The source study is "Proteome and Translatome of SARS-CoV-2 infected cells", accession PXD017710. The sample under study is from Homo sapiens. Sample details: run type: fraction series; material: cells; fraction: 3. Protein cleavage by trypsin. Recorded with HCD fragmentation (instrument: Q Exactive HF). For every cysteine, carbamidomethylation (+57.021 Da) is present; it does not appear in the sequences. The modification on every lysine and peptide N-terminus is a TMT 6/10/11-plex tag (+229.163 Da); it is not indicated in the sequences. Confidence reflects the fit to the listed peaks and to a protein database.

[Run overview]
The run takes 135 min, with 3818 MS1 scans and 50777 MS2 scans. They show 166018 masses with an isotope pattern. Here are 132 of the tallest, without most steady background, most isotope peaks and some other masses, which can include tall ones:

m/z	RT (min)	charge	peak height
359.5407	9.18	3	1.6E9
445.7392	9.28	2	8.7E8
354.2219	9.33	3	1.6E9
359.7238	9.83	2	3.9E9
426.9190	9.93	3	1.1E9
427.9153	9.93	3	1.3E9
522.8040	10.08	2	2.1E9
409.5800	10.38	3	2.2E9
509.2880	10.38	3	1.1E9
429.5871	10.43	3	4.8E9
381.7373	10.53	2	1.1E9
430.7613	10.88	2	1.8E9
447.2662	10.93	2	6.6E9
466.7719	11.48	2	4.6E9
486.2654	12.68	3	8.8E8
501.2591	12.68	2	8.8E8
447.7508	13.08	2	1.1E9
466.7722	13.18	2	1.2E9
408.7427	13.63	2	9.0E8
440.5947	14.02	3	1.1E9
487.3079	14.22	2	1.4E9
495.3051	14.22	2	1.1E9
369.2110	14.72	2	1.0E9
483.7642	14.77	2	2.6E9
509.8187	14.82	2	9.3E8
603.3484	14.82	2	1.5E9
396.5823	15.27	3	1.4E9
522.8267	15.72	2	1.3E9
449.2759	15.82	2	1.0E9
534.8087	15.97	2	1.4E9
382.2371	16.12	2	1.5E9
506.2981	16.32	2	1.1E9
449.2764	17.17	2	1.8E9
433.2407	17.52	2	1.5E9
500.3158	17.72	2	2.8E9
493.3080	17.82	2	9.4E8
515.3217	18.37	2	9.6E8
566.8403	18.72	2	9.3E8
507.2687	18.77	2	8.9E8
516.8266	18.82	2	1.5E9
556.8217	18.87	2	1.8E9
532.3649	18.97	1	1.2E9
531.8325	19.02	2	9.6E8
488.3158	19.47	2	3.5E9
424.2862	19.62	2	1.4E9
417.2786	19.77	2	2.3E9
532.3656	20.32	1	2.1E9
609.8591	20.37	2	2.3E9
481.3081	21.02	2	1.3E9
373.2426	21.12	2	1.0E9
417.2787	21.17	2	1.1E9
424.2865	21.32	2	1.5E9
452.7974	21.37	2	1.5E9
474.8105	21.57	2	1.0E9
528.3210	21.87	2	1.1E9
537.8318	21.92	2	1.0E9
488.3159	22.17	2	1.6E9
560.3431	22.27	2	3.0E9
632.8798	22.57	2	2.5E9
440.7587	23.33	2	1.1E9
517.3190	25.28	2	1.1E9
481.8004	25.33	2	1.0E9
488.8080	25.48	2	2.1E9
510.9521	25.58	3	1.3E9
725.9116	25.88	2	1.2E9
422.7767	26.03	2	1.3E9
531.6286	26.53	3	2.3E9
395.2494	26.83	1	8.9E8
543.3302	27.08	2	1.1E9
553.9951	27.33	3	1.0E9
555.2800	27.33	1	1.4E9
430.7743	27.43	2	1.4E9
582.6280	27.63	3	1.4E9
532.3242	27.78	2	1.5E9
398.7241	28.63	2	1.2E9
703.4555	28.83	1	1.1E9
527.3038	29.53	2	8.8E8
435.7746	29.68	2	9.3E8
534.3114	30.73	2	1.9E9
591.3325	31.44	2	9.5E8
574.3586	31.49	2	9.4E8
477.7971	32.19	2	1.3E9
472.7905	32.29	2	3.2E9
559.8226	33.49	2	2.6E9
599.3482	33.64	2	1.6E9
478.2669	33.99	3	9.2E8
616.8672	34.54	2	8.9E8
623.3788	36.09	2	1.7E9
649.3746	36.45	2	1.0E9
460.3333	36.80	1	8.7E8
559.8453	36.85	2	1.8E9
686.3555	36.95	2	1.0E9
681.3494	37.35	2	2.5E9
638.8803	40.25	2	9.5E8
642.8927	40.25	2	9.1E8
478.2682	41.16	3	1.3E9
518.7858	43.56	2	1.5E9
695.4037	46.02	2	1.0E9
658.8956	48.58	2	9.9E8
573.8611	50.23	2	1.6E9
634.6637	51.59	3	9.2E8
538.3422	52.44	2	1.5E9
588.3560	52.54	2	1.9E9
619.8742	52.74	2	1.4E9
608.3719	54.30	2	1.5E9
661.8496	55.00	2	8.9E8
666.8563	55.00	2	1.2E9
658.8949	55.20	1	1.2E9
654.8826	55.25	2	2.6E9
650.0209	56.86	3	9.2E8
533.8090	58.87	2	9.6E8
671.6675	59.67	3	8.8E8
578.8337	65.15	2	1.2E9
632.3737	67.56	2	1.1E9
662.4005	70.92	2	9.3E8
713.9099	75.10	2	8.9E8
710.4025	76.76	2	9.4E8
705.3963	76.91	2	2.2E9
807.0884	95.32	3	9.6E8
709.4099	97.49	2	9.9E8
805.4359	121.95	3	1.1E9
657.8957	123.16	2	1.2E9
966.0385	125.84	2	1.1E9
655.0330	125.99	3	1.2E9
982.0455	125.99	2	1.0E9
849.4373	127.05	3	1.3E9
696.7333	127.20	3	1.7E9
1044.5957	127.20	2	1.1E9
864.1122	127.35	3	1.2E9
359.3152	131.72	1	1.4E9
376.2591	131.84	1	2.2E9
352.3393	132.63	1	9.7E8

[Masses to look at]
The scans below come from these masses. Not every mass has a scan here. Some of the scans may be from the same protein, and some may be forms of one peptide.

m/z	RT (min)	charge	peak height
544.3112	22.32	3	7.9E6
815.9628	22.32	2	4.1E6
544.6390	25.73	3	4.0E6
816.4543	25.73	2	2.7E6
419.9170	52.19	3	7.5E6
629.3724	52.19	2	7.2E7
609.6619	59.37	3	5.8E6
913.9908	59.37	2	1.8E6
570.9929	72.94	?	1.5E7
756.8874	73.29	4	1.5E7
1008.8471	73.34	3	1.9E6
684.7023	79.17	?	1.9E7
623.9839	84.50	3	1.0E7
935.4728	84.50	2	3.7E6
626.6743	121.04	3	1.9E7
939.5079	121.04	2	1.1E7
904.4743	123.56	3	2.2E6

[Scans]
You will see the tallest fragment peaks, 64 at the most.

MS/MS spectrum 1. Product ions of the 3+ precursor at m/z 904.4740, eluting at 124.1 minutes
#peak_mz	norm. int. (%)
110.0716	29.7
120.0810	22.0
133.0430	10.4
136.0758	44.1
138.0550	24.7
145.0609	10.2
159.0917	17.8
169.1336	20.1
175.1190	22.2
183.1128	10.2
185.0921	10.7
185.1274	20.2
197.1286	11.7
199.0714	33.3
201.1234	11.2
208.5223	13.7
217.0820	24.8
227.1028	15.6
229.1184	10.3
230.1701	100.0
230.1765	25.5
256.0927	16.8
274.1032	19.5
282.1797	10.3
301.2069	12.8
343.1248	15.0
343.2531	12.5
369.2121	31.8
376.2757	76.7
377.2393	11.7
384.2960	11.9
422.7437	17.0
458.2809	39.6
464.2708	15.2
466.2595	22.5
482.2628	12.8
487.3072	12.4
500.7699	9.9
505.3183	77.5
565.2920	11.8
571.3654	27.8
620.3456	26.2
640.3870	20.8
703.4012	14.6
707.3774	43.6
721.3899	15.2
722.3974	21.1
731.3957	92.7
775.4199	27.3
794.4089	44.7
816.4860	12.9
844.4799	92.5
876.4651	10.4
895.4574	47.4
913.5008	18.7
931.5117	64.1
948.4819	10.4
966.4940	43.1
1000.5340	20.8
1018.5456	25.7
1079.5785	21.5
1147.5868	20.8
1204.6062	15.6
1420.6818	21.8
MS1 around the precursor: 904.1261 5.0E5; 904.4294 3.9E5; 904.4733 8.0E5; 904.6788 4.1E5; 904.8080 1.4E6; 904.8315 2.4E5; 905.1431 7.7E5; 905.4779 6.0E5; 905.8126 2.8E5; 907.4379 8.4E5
Best match: IDLCLSSEGSEVILATSSDEK (0.99)
From: Intraflagellar transport protein 25 homolog (IFT25, Q9Y547)
Peaks accounted for:
* 133.0430 = immonium C(cam)
* 145.0609 = internal GS
* 183.1128 = internal LS-H2O
* 185.1274 = internal LA
* 199.0714 = internal SE-H2O
* 201.1234 = internal LS
* 217.0820 = internal SE
* 229.1184 = internal DL
* 230.1701 = whole tag
* 256.0927 = internal SEG-H2O
* 274.1032 = internal SEG
* 343.2531 = b1
* 376.2757 = y1
* 458.2809 = b2
* 487.3072 = y2-H2O
* 505.3183 = y2
* 571.3654 = b3
* 620.3456 = y3
* 703.4012 = a4
* 707.3774 = y4
* 731.3957 = b4
* 794.4089 = y5
* 816.4860 = a5
* 844.4799 = b5
* 895.4574 = y6
* 913.5008 = b6-H2O
* 931.5117 = b6
* 948.4819 = y7-H2O
* 966.4940 = y7
* 1000.5340 = b7-H2O
* 1018.5456 = b7
* 1079.5785 = y8
* 1147.5868 = b8
* 1204.6062 = b9
* 1420.6818 = b11

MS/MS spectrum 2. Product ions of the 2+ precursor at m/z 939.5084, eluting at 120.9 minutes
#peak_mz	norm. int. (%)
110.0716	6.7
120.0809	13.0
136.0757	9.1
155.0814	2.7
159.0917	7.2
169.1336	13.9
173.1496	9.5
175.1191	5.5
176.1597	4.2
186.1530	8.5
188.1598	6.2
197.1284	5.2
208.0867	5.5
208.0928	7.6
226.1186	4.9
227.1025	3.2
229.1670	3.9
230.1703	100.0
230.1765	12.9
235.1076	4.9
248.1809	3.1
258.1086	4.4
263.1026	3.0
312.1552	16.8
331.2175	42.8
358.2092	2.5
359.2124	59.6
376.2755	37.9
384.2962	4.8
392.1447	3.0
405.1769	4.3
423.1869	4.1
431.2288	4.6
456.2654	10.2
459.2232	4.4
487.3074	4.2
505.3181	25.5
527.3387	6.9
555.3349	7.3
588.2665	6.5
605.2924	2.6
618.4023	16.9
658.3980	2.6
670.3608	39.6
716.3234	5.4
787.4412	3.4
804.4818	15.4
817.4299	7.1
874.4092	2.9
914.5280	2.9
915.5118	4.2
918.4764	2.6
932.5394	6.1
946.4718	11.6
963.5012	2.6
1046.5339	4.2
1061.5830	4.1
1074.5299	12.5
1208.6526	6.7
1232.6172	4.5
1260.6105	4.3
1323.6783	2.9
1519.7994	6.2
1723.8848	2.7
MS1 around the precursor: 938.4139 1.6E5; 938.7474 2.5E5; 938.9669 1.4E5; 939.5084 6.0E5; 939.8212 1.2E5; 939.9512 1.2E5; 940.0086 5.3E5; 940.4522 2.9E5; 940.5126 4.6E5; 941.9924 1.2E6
Best match: EPVDFEQWIEK (0.99)
From: Intraflagellar transport protein 25 homolog (IFT25, Q9Y547)
Peaks accounted for:
* 120.0809 = immonium F
* 159.0917 = immonium W
* 169.1336 = internal PV-CO
* 197.1284 = internal PV
* 230.1703 = whole tag
* 235.1076 = internal DF-CO
* 258.1086 = internal EQ
* 263.1026 = internal DF
* 312.1552 = internal PVD
* 331.2175 = a1
* 359.2124 = b1
* 376.2755 = y1
* 392.1447 = internal DFE
* 405.1769 = internal FEQ
* 456.2654 = b2
* 459.2232 = internal PVDF
* 487.3074 = y2-H2O
* 505.3181 = y2
* 527.3387 = a3
* 555.3349 = b3
* 588.2665 = internal PVDFE
* 618.4023 = y3
* 670.3608 = b4
* 716.3234 = internal PVDFEQ
* 804.4818 = y4
* 817.4299 = b5
* 914.5280 = y5-H2O
* 915.5118 = y5-NH3
* 918.4764 = a6
* 932.5394 = y5
* 946.4718 = b6
* 1046.5339 = a7
* 1061.5830 = y6
* 1074.5299 = b7
* 1208.6526 = y7
* 1232.6172 = a8
* 1260.6105 = b8
* 1323.6783 = y8
* 1519.7994 = y10

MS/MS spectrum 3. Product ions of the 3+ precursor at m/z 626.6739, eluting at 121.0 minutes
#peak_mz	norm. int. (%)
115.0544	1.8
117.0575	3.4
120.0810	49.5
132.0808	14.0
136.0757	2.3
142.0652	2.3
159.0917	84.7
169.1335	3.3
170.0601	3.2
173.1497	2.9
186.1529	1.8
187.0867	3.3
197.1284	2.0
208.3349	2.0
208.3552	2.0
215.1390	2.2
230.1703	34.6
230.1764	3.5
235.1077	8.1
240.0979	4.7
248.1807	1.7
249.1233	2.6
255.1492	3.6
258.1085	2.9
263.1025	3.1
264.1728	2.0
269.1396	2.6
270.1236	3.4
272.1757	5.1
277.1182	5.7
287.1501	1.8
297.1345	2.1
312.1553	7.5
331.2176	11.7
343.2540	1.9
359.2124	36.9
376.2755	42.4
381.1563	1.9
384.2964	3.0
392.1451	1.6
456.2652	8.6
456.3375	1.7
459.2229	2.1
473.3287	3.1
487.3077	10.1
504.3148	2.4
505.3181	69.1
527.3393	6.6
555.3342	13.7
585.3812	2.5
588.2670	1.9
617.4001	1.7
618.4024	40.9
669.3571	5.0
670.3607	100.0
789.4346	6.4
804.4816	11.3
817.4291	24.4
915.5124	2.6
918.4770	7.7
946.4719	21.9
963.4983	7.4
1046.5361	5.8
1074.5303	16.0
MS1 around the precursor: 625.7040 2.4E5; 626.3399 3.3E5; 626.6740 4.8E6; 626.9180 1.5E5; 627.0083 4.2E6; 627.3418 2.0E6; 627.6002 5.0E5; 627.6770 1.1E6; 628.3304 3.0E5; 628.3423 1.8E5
The same neutral mass as scan 2, at another charge and at about the same time. Shared peaks include that scan's b4, b5, b6, b7, y1, y2, y3 and y4.
Best match: EPVDFEQWIEK (0.99)
From: Intraflagellar transport protein 25 homolog (IFT25, Q9Y547)
Peaks accounted for:
* 120.0810 = immonium F
* 159.0917 = immonium W
* 169.1335 = internal PV-CO
* 197.1284 = internal PV
* 230.1703 = whole tag
* 235.1077 = internal DF-CO
* 240.0979 = internal EQ-H2O
* 249.1233 = internal FE-CO
* 258.1085 = internal EQ
* 263.1025 = internal DF
* 277.1182 = internal FE
* 312.1553 = internal PVD
* 331.2176 = a1
* 359.2124 = b1
* 376.2755 = y1
* 392.1451 = internal DFE
* 456.2652 = b2
* 459.2229 = internal PVDF
* 487.3077 = y2-H2O
* 505.3181 = y2
* 527.3393 = a3
* 555.3342 = b3
* 588.2670 = internal PVDFE
* 618.4024 = y3
* 670.3607 = b4
* 789.4346 = a5
* 804.4816 = y4
* 817.4291 = b5
* 915.5124 = y5-NH3
* 918.4770 = a6
* 946.4719 = b6
* 1046.5361 = a7
* 1074.5303 = b7

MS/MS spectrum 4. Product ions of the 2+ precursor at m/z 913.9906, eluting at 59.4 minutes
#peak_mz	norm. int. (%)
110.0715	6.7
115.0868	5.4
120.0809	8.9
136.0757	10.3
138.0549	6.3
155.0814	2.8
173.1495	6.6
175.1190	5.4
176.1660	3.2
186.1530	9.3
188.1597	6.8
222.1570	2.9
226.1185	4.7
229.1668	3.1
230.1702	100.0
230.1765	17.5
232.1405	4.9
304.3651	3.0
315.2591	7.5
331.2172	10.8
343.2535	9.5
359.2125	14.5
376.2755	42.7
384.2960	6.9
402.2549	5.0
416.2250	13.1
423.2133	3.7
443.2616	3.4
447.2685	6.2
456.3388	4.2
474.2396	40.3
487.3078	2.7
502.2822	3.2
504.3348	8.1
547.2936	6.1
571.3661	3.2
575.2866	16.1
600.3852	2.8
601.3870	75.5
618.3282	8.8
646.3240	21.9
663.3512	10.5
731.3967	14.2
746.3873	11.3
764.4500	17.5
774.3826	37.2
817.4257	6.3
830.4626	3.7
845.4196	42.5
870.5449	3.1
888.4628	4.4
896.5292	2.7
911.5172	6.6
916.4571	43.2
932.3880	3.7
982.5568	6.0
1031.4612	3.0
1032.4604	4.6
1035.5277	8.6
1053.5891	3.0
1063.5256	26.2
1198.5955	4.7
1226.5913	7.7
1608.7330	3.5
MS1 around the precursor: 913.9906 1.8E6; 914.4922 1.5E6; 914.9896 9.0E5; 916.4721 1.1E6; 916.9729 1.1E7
Best match: EDTAQAAFYPQK (0.99)
From: Tight junction protein 1 (TJP1, Q07157)
Peaks accounted for:
* 120.0809 = immonium F
* 136.0757 = immonium Y
* 226.1185 = internal PQ
* 230.1702 = whole tag
* 331.2172 = a1
* 359.2125 = b1
* 376.2755 = y1
* 474.2396 = b2
* 487.3078 = y2-NH3
* 504.3348 = y2
* 547.2936 = a3
* 575.2866 = b3
* 601.3870 = y3
* 618.3282 = y9-NH3++
* 646.3240 = b4
* 746.3873 = a5
* 764.4500 = y4
* 774.3826 = b5
* 817.4257 = a6
* 845.4196 = b6
* 888.4628 = a7
* 911.5172 = y5
* 916.4571 = b7
* 982.5568 = y6
* 1035.5277 = a8
* 1053.5891 = y7
* 1063.5256 = b8
* 1198.5955 = a9
* 1226.5913 = b9

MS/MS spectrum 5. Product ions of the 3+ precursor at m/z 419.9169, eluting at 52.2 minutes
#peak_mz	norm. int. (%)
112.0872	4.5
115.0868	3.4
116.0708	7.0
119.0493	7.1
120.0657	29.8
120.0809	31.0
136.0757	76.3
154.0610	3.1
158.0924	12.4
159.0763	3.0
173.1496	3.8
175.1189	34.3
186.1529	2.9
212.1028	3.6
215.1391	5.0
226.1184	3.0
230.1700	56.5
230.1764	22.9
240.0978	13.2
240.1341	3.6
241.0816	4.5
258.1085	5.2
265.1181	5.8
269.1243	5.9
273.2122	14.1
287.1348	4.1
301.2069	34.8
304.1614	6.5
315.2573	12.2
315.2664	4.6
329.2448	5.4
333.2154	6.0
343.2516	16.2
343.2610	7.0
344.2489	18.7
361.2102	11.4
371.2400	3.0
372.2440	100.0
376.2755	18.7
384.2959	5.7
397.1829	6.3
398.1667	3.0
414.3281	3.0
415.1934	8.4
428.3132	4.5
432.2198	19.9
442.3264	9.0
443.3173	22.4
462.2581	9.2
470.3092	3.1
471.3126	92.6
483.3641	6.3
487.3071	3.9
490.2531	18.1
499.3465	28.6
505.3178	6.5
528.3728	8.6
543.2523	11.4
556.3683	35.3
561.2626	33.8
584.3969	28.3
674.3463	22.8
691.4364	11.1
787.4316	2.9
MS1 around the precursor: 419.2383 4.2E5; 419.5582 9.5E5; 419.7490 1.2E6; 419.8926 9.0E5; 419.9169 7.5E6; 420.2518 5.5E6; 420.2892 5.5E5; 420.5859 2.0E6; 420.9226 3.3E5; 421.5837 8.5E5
Best match: AAVLLEQER (0.99)
From: Splicing factor 3B subunit 2 (SF3B2, Q13435)
Peaks accounted for:
* 112.0872 = immonium R-NH3
* 158.0924 = y1-NH3
* 175.1189 = y1
* 230.1700 = whole tag
* 240.0978 = internal EQ-H2O
* 258.1085 = internal EQ
* 273.2122 = a1
* 287.1348 = y2-NH3
* 301.2069 = b1
* 304.1614 = y2
* 344.2489 = a2
* 372.2440 = b2
* 415.1934 = y3-NH3
* 432.2198 = y3
* 443.3173 = a3
* 471.3126 = b3
* 543.2523 = y4-H2O
* 561.2626 = y4
* 584.3969 = b4
* 674.3463 = y5
* 787.4316 = y6

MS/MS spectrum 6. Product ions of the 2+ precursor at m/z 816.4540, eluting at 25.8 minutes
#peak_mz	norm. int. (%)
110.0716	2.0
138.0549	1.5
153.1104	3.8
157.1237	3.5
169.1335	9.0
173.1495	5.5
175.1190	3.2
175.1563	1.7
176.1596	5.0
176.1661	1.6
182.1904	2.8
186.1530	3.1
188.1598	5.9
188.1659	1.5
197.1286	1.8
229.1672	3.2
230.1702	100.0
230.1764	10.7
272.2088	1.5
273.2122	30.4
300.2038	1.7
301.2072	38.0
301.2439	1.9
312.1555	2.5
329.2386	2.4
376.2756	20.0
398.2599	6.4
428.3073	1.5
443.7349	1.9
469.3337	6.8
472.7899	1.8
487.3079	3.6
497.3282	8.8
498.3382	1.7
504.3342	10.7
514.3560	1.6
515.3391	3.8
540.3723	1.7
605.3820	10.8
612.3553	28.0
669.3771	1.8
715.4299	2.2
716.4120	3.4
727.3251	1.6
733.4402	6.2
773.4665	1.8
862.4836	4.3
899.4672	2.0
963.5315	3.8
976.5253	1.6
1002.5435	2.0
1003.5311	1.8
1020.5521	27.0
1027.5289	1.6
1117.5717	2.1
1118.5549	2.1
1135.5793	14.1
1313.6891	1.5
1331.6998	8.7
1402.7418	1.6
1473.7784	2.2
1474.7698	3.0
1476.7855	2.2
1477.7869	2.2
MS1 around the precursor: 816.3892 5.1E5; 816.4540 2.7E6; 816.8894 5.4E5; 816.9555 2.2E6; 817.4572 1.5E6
Best match: APVN[Deamidated]GTEQTQK (0.99)
From: Tight junction protein 1 (TJP1, Q07157)
Peaks accounted for:
* 169.1335 = internal PV-CO
* 197.1286 = internal PV
* 230.1702 = whole tag
* 273.2122 = a1
* 301.2072 = b1
* 312.1555 = internal PVN[Deamidated]
* 376.2756 = y1
* 398.2599 = b2
* 469.3337 = a3
* 487.3079 = y2-NH3
* 497.3282 = b3
* 504.3342 = y2
* 605.3820 = y3
* 612.3553 = b4
* 669.3771 = b5
* 715.4299 = y4-H2O
* 716.4120 = y4-NH3
* 733.4402 = y4
* 862.4836 = y5
* 899.4672 = b7
* 963.5315 = y6
* 1002.5435 = y7-H2O
* 1003.5311 = y7-NH3
* 1020.5521 = y7
* 1027.5289 = b8
* 1117.5717 = y8-H2O
* 1118.5549 = y8-NH3
* 1135.5793 = y8
* 1313.6891 = y10-H2O
* 1331.6998 = y10

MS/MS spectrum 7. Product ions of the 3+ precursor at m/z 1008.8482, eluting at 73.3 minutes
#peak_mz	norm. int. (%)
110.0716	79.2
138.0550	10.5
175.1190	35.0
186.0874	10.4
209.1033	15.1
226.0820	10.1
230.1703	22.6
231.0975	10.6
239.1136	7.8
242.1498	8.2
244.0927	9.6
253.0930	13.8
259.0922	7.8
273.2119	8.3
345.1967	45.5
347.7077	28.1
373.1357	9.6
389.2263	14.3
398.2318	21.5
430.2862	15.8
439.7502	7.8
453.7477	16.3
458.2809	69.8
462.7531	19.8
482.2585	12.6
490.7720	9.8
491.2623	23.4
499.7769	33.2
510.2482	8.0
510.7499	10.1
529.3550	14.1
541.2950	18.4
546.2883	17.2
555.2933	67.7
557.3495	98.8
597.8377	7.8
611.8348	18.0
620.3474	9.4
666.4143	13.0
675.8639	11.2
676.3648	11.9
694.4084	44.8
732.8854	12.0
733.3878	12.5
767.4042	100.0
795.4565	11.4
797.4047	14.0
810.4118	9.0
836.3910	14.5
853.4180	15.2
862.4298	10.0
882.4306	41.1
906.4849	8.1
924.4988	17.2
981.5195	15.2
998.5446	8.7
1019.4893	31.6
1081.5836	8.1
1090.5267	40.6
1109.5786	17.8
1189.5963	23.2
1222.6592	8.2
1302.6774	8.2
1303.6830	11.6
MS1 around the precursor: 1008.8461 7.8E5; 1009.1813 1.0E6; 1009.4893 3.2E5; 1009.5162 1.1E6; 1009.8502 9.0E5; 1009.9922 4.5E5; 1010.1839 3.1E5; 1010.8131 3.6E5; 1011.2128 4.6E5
Best match: DLVHTEGQLQNEEIVAHDGSATYLR (0.99)
From: Intraflagellar transport protein 25 homolog (IFT25, Q9Y547)
Peaks accounted for:
* 110.0716 = immonium H
* 175.1190 = y1
* 186.0874 = internal GQ
* 209.1033 = internal AH
* 226.0820 = internal NE-H2O
* 230.1703 = whole tag
* 231.0975 = internal TE
* 239.1136 = internal HT
* 242.1498 = internal QL
* 244.0927 = internal NE
* 253.0930 = internal HD
* 259.0922 = internal EE
* 345.1967 = b1
* 347.7077 = b4++
* 373.1357 = internal NEE
* 389.2263 = b5-H2O++
* 398.2318 = b5++
* 430.2862 = a2
* 453.7477 = b6-H2O++
* 458.2809 = b2
* 462.7531 = b6++
* 482.2585 = b7-H2O++
* 491.2623 = b7++
* 510.2482 = y9++
* 510.7499 = y9++ 13C
* 529.3550 = a3
* 546.2883 = b8-H2O++
* 555.2933 = b8++
* 557.3495 = b3
* 611.8348 = b9++
* 666.4143 = a4
* 675.8639 = b10++
* 676.3648 = b10++ 13C
* 694.4084 = b4
* 732.8854 = b11++
* 733.3878 = b11++ 13C
* 767.4042 = y7
* 795.4565 = b5
* 797.4047 = b12++
* 853.4180 = b13-NH3++
* 882.4306 = y8
* 906.4849 = b6-H2O
* 924.4988 = b6
* 981.5195 = b7
* 1019.4893 = y9
* 1081.5836 = a8
* 1090.5267 = y10
* 1109.5786 = b8
* 1189.5963 = y11
* 1222.6592 = b9
* 1302.6774 = y12
* 1303.6830 = y12 13C

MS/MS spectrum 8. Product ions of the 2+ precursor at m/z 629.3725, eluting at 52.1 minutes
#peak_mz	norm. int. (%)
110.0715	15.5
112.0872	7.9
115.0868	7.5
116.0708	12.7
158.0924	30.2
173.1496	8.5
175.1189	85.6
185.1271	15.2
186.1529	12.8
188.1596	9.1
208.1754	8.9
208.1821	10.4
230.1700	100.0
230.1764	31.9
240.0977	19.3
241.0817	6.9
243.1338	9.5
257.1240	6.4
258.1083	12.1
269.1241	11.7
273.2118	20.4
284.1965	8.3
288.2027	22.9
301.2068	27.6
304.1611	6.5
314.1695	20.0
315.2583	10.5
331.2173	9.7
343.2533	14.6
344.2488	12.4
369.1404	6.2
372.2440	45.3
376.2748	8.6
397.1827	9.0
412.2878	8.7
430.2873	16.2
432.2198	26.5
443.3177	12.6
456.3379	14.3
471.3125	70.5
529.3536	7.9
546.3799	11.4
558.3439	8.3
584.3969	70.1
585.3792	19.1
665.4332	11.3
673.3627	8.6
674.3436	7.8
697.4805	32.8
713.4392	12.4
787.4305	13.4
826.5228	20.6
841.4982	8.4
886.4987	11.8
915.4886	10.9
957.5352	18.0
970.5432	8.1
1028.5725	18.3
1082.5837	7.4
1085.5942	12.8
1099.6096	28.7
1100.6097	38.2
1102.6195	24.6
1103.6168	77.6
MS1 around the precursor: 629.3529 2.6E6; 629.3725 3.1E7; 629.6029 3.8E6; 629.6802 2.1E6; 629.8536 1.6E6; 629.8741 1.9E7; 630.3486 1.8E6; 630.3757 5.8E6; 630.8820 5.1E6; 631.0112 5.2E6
The same neutral mass as scan 5, in a different charge state and at about the same time. Shared peaks include that scan's b2, b3, b4, y1, y2, y3, y5 and y6.
Best match: AAVLLEQER (0.99)
From: Splicing factor 3B subunit 2 (SF3B2, Q13435)
Peaks accounted for:
* 112.0872 = immonium R-NH3
* 158.0924 = y1-NH3
* 175.1189 = y1
* 230.1700 = whole tag
* 273.2118 = a1
* 284.1965 = internal AVL
* 301.2068 = b1
* 304.1611 = y2
* 344.2488 = a2
* 372.2440 = b2
* 432.2198 = y3
* 443.3177 = a3
* 471.3125 = b3
* 584.3969 = b4
* 674.3436 = y5
* 697.4805 = b5
* 787.4305 = y6
* 826.5228 = b6
* 886.4987 = y7
* 957.5352 = y8

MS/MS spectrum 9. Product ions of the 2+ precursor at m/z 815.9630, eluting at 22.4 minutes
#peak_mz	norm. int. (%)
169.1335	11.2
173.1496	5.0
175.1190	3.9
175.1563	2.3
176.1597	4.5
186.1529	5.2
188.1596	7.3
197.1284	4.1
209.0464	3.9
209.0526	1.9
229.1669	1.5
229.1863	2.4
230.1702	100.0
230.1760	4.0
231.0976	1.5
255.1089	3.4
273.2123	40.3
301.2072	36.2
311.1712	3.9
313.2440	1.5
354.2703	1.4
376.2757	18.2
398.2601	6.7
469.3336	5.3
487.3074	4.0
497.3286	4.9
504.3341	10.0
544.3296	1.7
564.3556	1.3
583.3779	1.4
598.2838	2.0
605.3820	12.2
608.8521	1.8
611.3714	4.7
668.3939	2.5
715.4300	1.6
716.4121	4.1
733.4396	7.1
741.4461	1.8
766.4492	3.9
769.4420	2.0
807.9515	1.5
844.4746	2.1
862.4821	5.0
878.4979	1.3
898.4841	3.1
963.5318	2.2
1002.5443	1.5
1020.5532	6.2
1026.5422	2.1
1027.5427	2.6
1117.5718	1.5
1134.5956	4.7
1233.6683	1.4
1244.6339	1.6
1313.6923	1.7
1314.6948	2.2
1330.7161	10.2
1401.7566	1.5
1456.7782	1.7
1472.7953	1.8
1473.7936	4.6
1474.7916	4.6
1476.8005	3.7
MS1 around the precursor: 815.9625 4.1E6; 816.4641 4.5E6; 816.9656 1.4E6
Against scan 6, this peptide measures about 0.98 Da lighter. Recurring here: scan 6's b3, y1, y2, y3, y4, y5, y6 and y7. Moved by the same mass: scan 6's b4 to 611.3714, b5 to 668.3939, b7 to 898.4841, b8 to 1026.5422, y8 to 1134.5956.
Best match: APVNGTEQTQK (0.99)
From: Tight junction protein 1 (TJP1, Q07157)
Peaks accounted for:
* 169.1335 = internal PV-CO
* 197.1284 = internal PV
* 230.1702 = whole tag
* 231.0976 = internal TE
* 273.2123 = a1
* 301.2072 = b1
* 311.1712 = internal PVN
* 376.2757 = y1
* 398.2601 = b2
* 469.3336 = a3
* 487.3074 = y2-NH3
* 497.3286 = b3
* 504.3341 = y2
* 583.3779 = a4
* 598.2838 = internal PVNGTE
* 605.3820 = y3
* 611.3714 = b4
* 668.3939 = b5
* 715.4300 = y4-H2O
* 716.4121 = y4-NH3
* 733.4396 = y4
* 741.4461 = a6
* 769.4420 = b6
* 844.4746 = y5-H2O
* 862.4821 = y5
* 898.4841 = b7
* 963.5318 = y6
* 1002.5443 = y7-H2O
* 1020.5532 = y7
* 1026.5422 = b8
* 1027.5427 = b8 13C
* 1117.5718 = y8-NH3
* 1134.5956 = y8
* 1233.6683 = y9
* 1313.6923 = y10-NH3
* 1314.6948 = y10-NH3 13C
* 1330.7161 = y10

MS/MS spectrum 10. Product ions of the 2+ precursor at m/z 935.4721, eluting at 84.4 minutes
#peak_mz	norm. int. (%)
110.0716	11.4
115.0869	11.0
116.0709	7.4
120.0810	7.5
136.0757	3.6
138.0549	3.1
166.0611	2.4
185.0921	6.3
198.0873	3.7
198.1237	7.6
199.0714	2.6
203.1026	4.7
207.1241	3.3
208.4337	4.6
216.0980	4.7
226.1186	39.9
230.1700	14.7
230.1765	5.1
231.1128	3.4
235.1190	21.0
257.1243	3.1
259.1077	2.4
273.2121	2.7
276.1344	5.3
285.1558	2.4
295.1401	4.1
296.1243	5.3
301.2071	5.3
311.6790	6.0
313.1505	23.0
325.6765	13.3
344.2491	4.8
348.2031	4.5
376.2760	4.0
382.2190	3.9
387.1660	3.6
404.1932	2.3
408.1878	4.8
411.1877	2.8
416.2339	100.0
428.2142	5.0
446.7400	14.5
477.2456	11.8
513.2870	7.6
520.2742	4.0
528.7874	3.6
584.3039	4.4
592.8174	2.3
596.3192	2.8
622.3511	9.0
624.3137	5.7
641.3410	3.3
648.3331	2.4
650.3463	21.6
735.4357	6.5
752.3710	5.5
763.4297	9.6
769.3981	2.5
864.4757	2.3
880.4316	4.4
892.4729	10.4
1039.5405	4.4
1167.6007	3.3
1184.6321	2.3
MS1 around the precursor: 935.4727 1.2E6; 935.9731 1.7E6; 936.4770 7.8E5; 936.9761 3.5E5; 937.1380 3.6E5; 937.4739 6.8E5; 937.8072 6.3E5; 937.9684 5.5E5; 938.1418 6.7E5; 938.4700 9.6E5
Best match: ADPHLEFQQFPQSP (0.99)
From: Proton-coupled folate transporter (SLC46A1, Q96NT5)
Peaks accounted for:
* 110.0716 = immonium H
* 116.0709 = y1
* 120.0810 = immonium F
* 185.0921 = y2-H2O
* 198.0873 = internal QS-H2O
* 198.1237 = internal PQ-CO
* 203.1026 = y2
* 207.1241 = internal PH-CO
* 216.0980 = internal QS
* 226.1186 = internal PQ
* 230.1700 = whole tag
* 235.1190 = internal PH
* 257.1243 = internal QQ
* 273.2121 = a1
* 276.1344 = internal FQ
* 301.2071 = b1
* 313.1505 = y3-H2O
* 348.2031 = internal PHL
* 404.1932 = internal FQQ
* 411.1877 = y4-NH3
* 416.2339 = b2
* 428.2142 = y4
* 477.2456 = internal PHLE
* 513.2870 = b3
* 520.2742 = b7++
* 584.3039 = b8++
* 622.3511 = a4
* 624.3137 = internal PHLEF
* 648.3331 = b9++
* 650.3463 = b4
* 735.4357 = a5
* 752.3710 = internal PHLEFQ
* 763.4297 = b5
* 864.4757 = a6
* 892.4729 = b6
* 1039.5405 = b7
* 1167.6007 = b8

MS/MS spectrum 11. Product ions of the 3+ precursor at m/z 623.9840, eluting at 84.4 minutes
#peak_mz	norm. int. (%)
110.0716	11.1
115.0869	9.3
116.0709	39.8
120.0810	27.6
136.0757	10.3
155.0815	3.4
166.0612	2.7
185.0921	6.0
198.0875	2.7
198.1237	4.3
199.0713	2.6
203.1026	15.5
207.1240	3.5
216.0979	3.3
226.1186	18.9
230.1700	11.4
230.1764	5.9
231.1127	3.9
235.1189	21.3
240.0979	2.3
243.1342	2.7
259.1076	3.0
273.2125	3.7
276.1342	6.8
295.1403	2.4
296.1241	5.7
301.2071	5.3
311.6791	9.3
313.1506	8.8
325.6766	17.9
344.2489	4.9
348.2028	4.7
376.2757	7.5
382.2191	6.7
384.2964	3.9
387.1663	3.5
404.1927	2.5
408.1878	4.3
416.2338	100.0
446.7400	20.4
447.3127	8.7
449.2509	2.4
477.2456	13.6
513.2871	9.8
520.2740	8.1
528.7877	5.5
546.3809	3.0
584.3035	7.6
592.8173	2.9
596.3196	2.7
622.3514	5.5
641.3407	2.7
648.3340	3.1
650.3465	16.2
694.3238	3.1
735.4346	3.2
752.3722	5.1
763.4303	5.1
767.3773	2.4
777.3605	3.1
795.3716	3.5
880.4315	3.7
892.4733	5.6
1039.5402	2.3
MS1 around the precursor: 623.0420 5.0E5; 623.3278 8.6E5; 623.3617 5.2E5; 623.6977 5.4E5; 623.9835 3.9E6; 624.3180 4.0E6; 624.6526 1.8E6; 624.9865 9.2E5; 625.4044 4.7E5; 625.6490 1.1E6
The same neutral mass as scan 10, at another charge and at about the same time. Shared peaks include scan 10's b5, b6, b7, b7++, b8++, b9++, y1 and y2.
Best match: ADPHLEFQQFPQSP (0.99)
From: Proton-coupled folate transporter (SLC46A1, Q96NT5)
Peaks accounted for:
* 110.0716 = immonium H
* 116.0709 = y1
* 120.0810 = immonium F
* 185.0921 = y2-H2O
* 198.0875 = internal QS-H2O
* 198.1237 = internal PQ-CO
* 203.1026 = y2
* 207.1240 = internal PH-CO
* 216.0979 = internal QS
* 226.1186 = internal PQ
* 230.1700 = whole tag
* 235.1189 = internal PH
* 243.1342 = internal LE
* 273.2125 = a1
* 276.1342 = internal FQ
* 301.2071 = b1
* 313.1506 = y3-H2O
* 325.6766 = b4++
* 348.2028 = internal PHL
* 382.2191 = b5++
* 404.1927 = internal FQQ
* 416.2338 = b2
* 446.7400 = b6++
* 477.2456 = internal PHLE
* 513.2871 = b3
* 520.2740 = b7++
* 584.3035 = b8++
* 622.3514 = a4
* 648.3340 = b9++
* 650.3465 = b4
* 735.4346 = a5
* 752.3722 = internal PHLEFQ
* 763.4303 = b5
* 892.4733 = b6
* 1039.5402 = b7

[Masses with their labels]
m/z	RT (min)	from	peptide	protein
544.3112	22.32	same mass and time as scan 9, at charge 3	APVNGTEQTQK	TJP1
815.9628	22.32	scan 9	APVNGTEQTQK	TJP1
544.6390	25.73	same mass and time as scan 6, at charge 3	APVN[Deamidated]GTEQTQK	TJP1
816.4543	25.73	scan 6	APVN[Deamidated]GTEQTQK	TJP1
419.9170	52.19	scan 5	AAVLLEQER	SF3B2
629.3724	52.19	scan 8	AAVLLEQER	SF3B2
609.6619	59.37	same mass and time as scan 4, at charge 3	EDTAQAAFYPQK	TJP1
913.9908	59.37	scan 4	EDTAQAAFYPQK	TJP1
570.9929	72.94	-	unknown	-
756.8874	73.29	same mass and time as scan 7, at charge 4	DLVHTEGQLQNEEIVAHDGSATYLR	IFT25
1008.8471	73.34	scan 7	DLVHTEGQLQNEEIVAHDGSATYLR	IFT25
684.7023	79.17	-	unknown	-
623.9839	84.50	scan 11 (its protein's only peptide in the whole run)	ADPHLEFQQFPQSP	SLC46A1 (rests on one peptide)
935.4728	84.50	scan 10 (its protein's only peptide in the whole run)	ADPHLEFQQFPQSP	SLC46A1 (rests on one peptide)
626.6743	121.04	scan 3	EPVDFEQWIEK	IFT25
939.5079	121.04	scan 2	EPVDFEQWIEK	IFT25
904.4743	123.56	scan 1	IDLCLSSEGSEVILATSSDEK	IFT25

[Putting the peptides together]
- Scans 1, 2, 3 and 7: 3 peptides of Intraflagellar transport protein 25 homolog (IFT25, Q9Y547). These scans cover residues 4-24 and 81-116 of its 144 residues.
- Scans 4, 6 and 9: 2 peptides of Tight junction protein 1 (TJP1, Q07157). These scans cover residues 1491-1502 and 1508-1518 of its 1748 residues.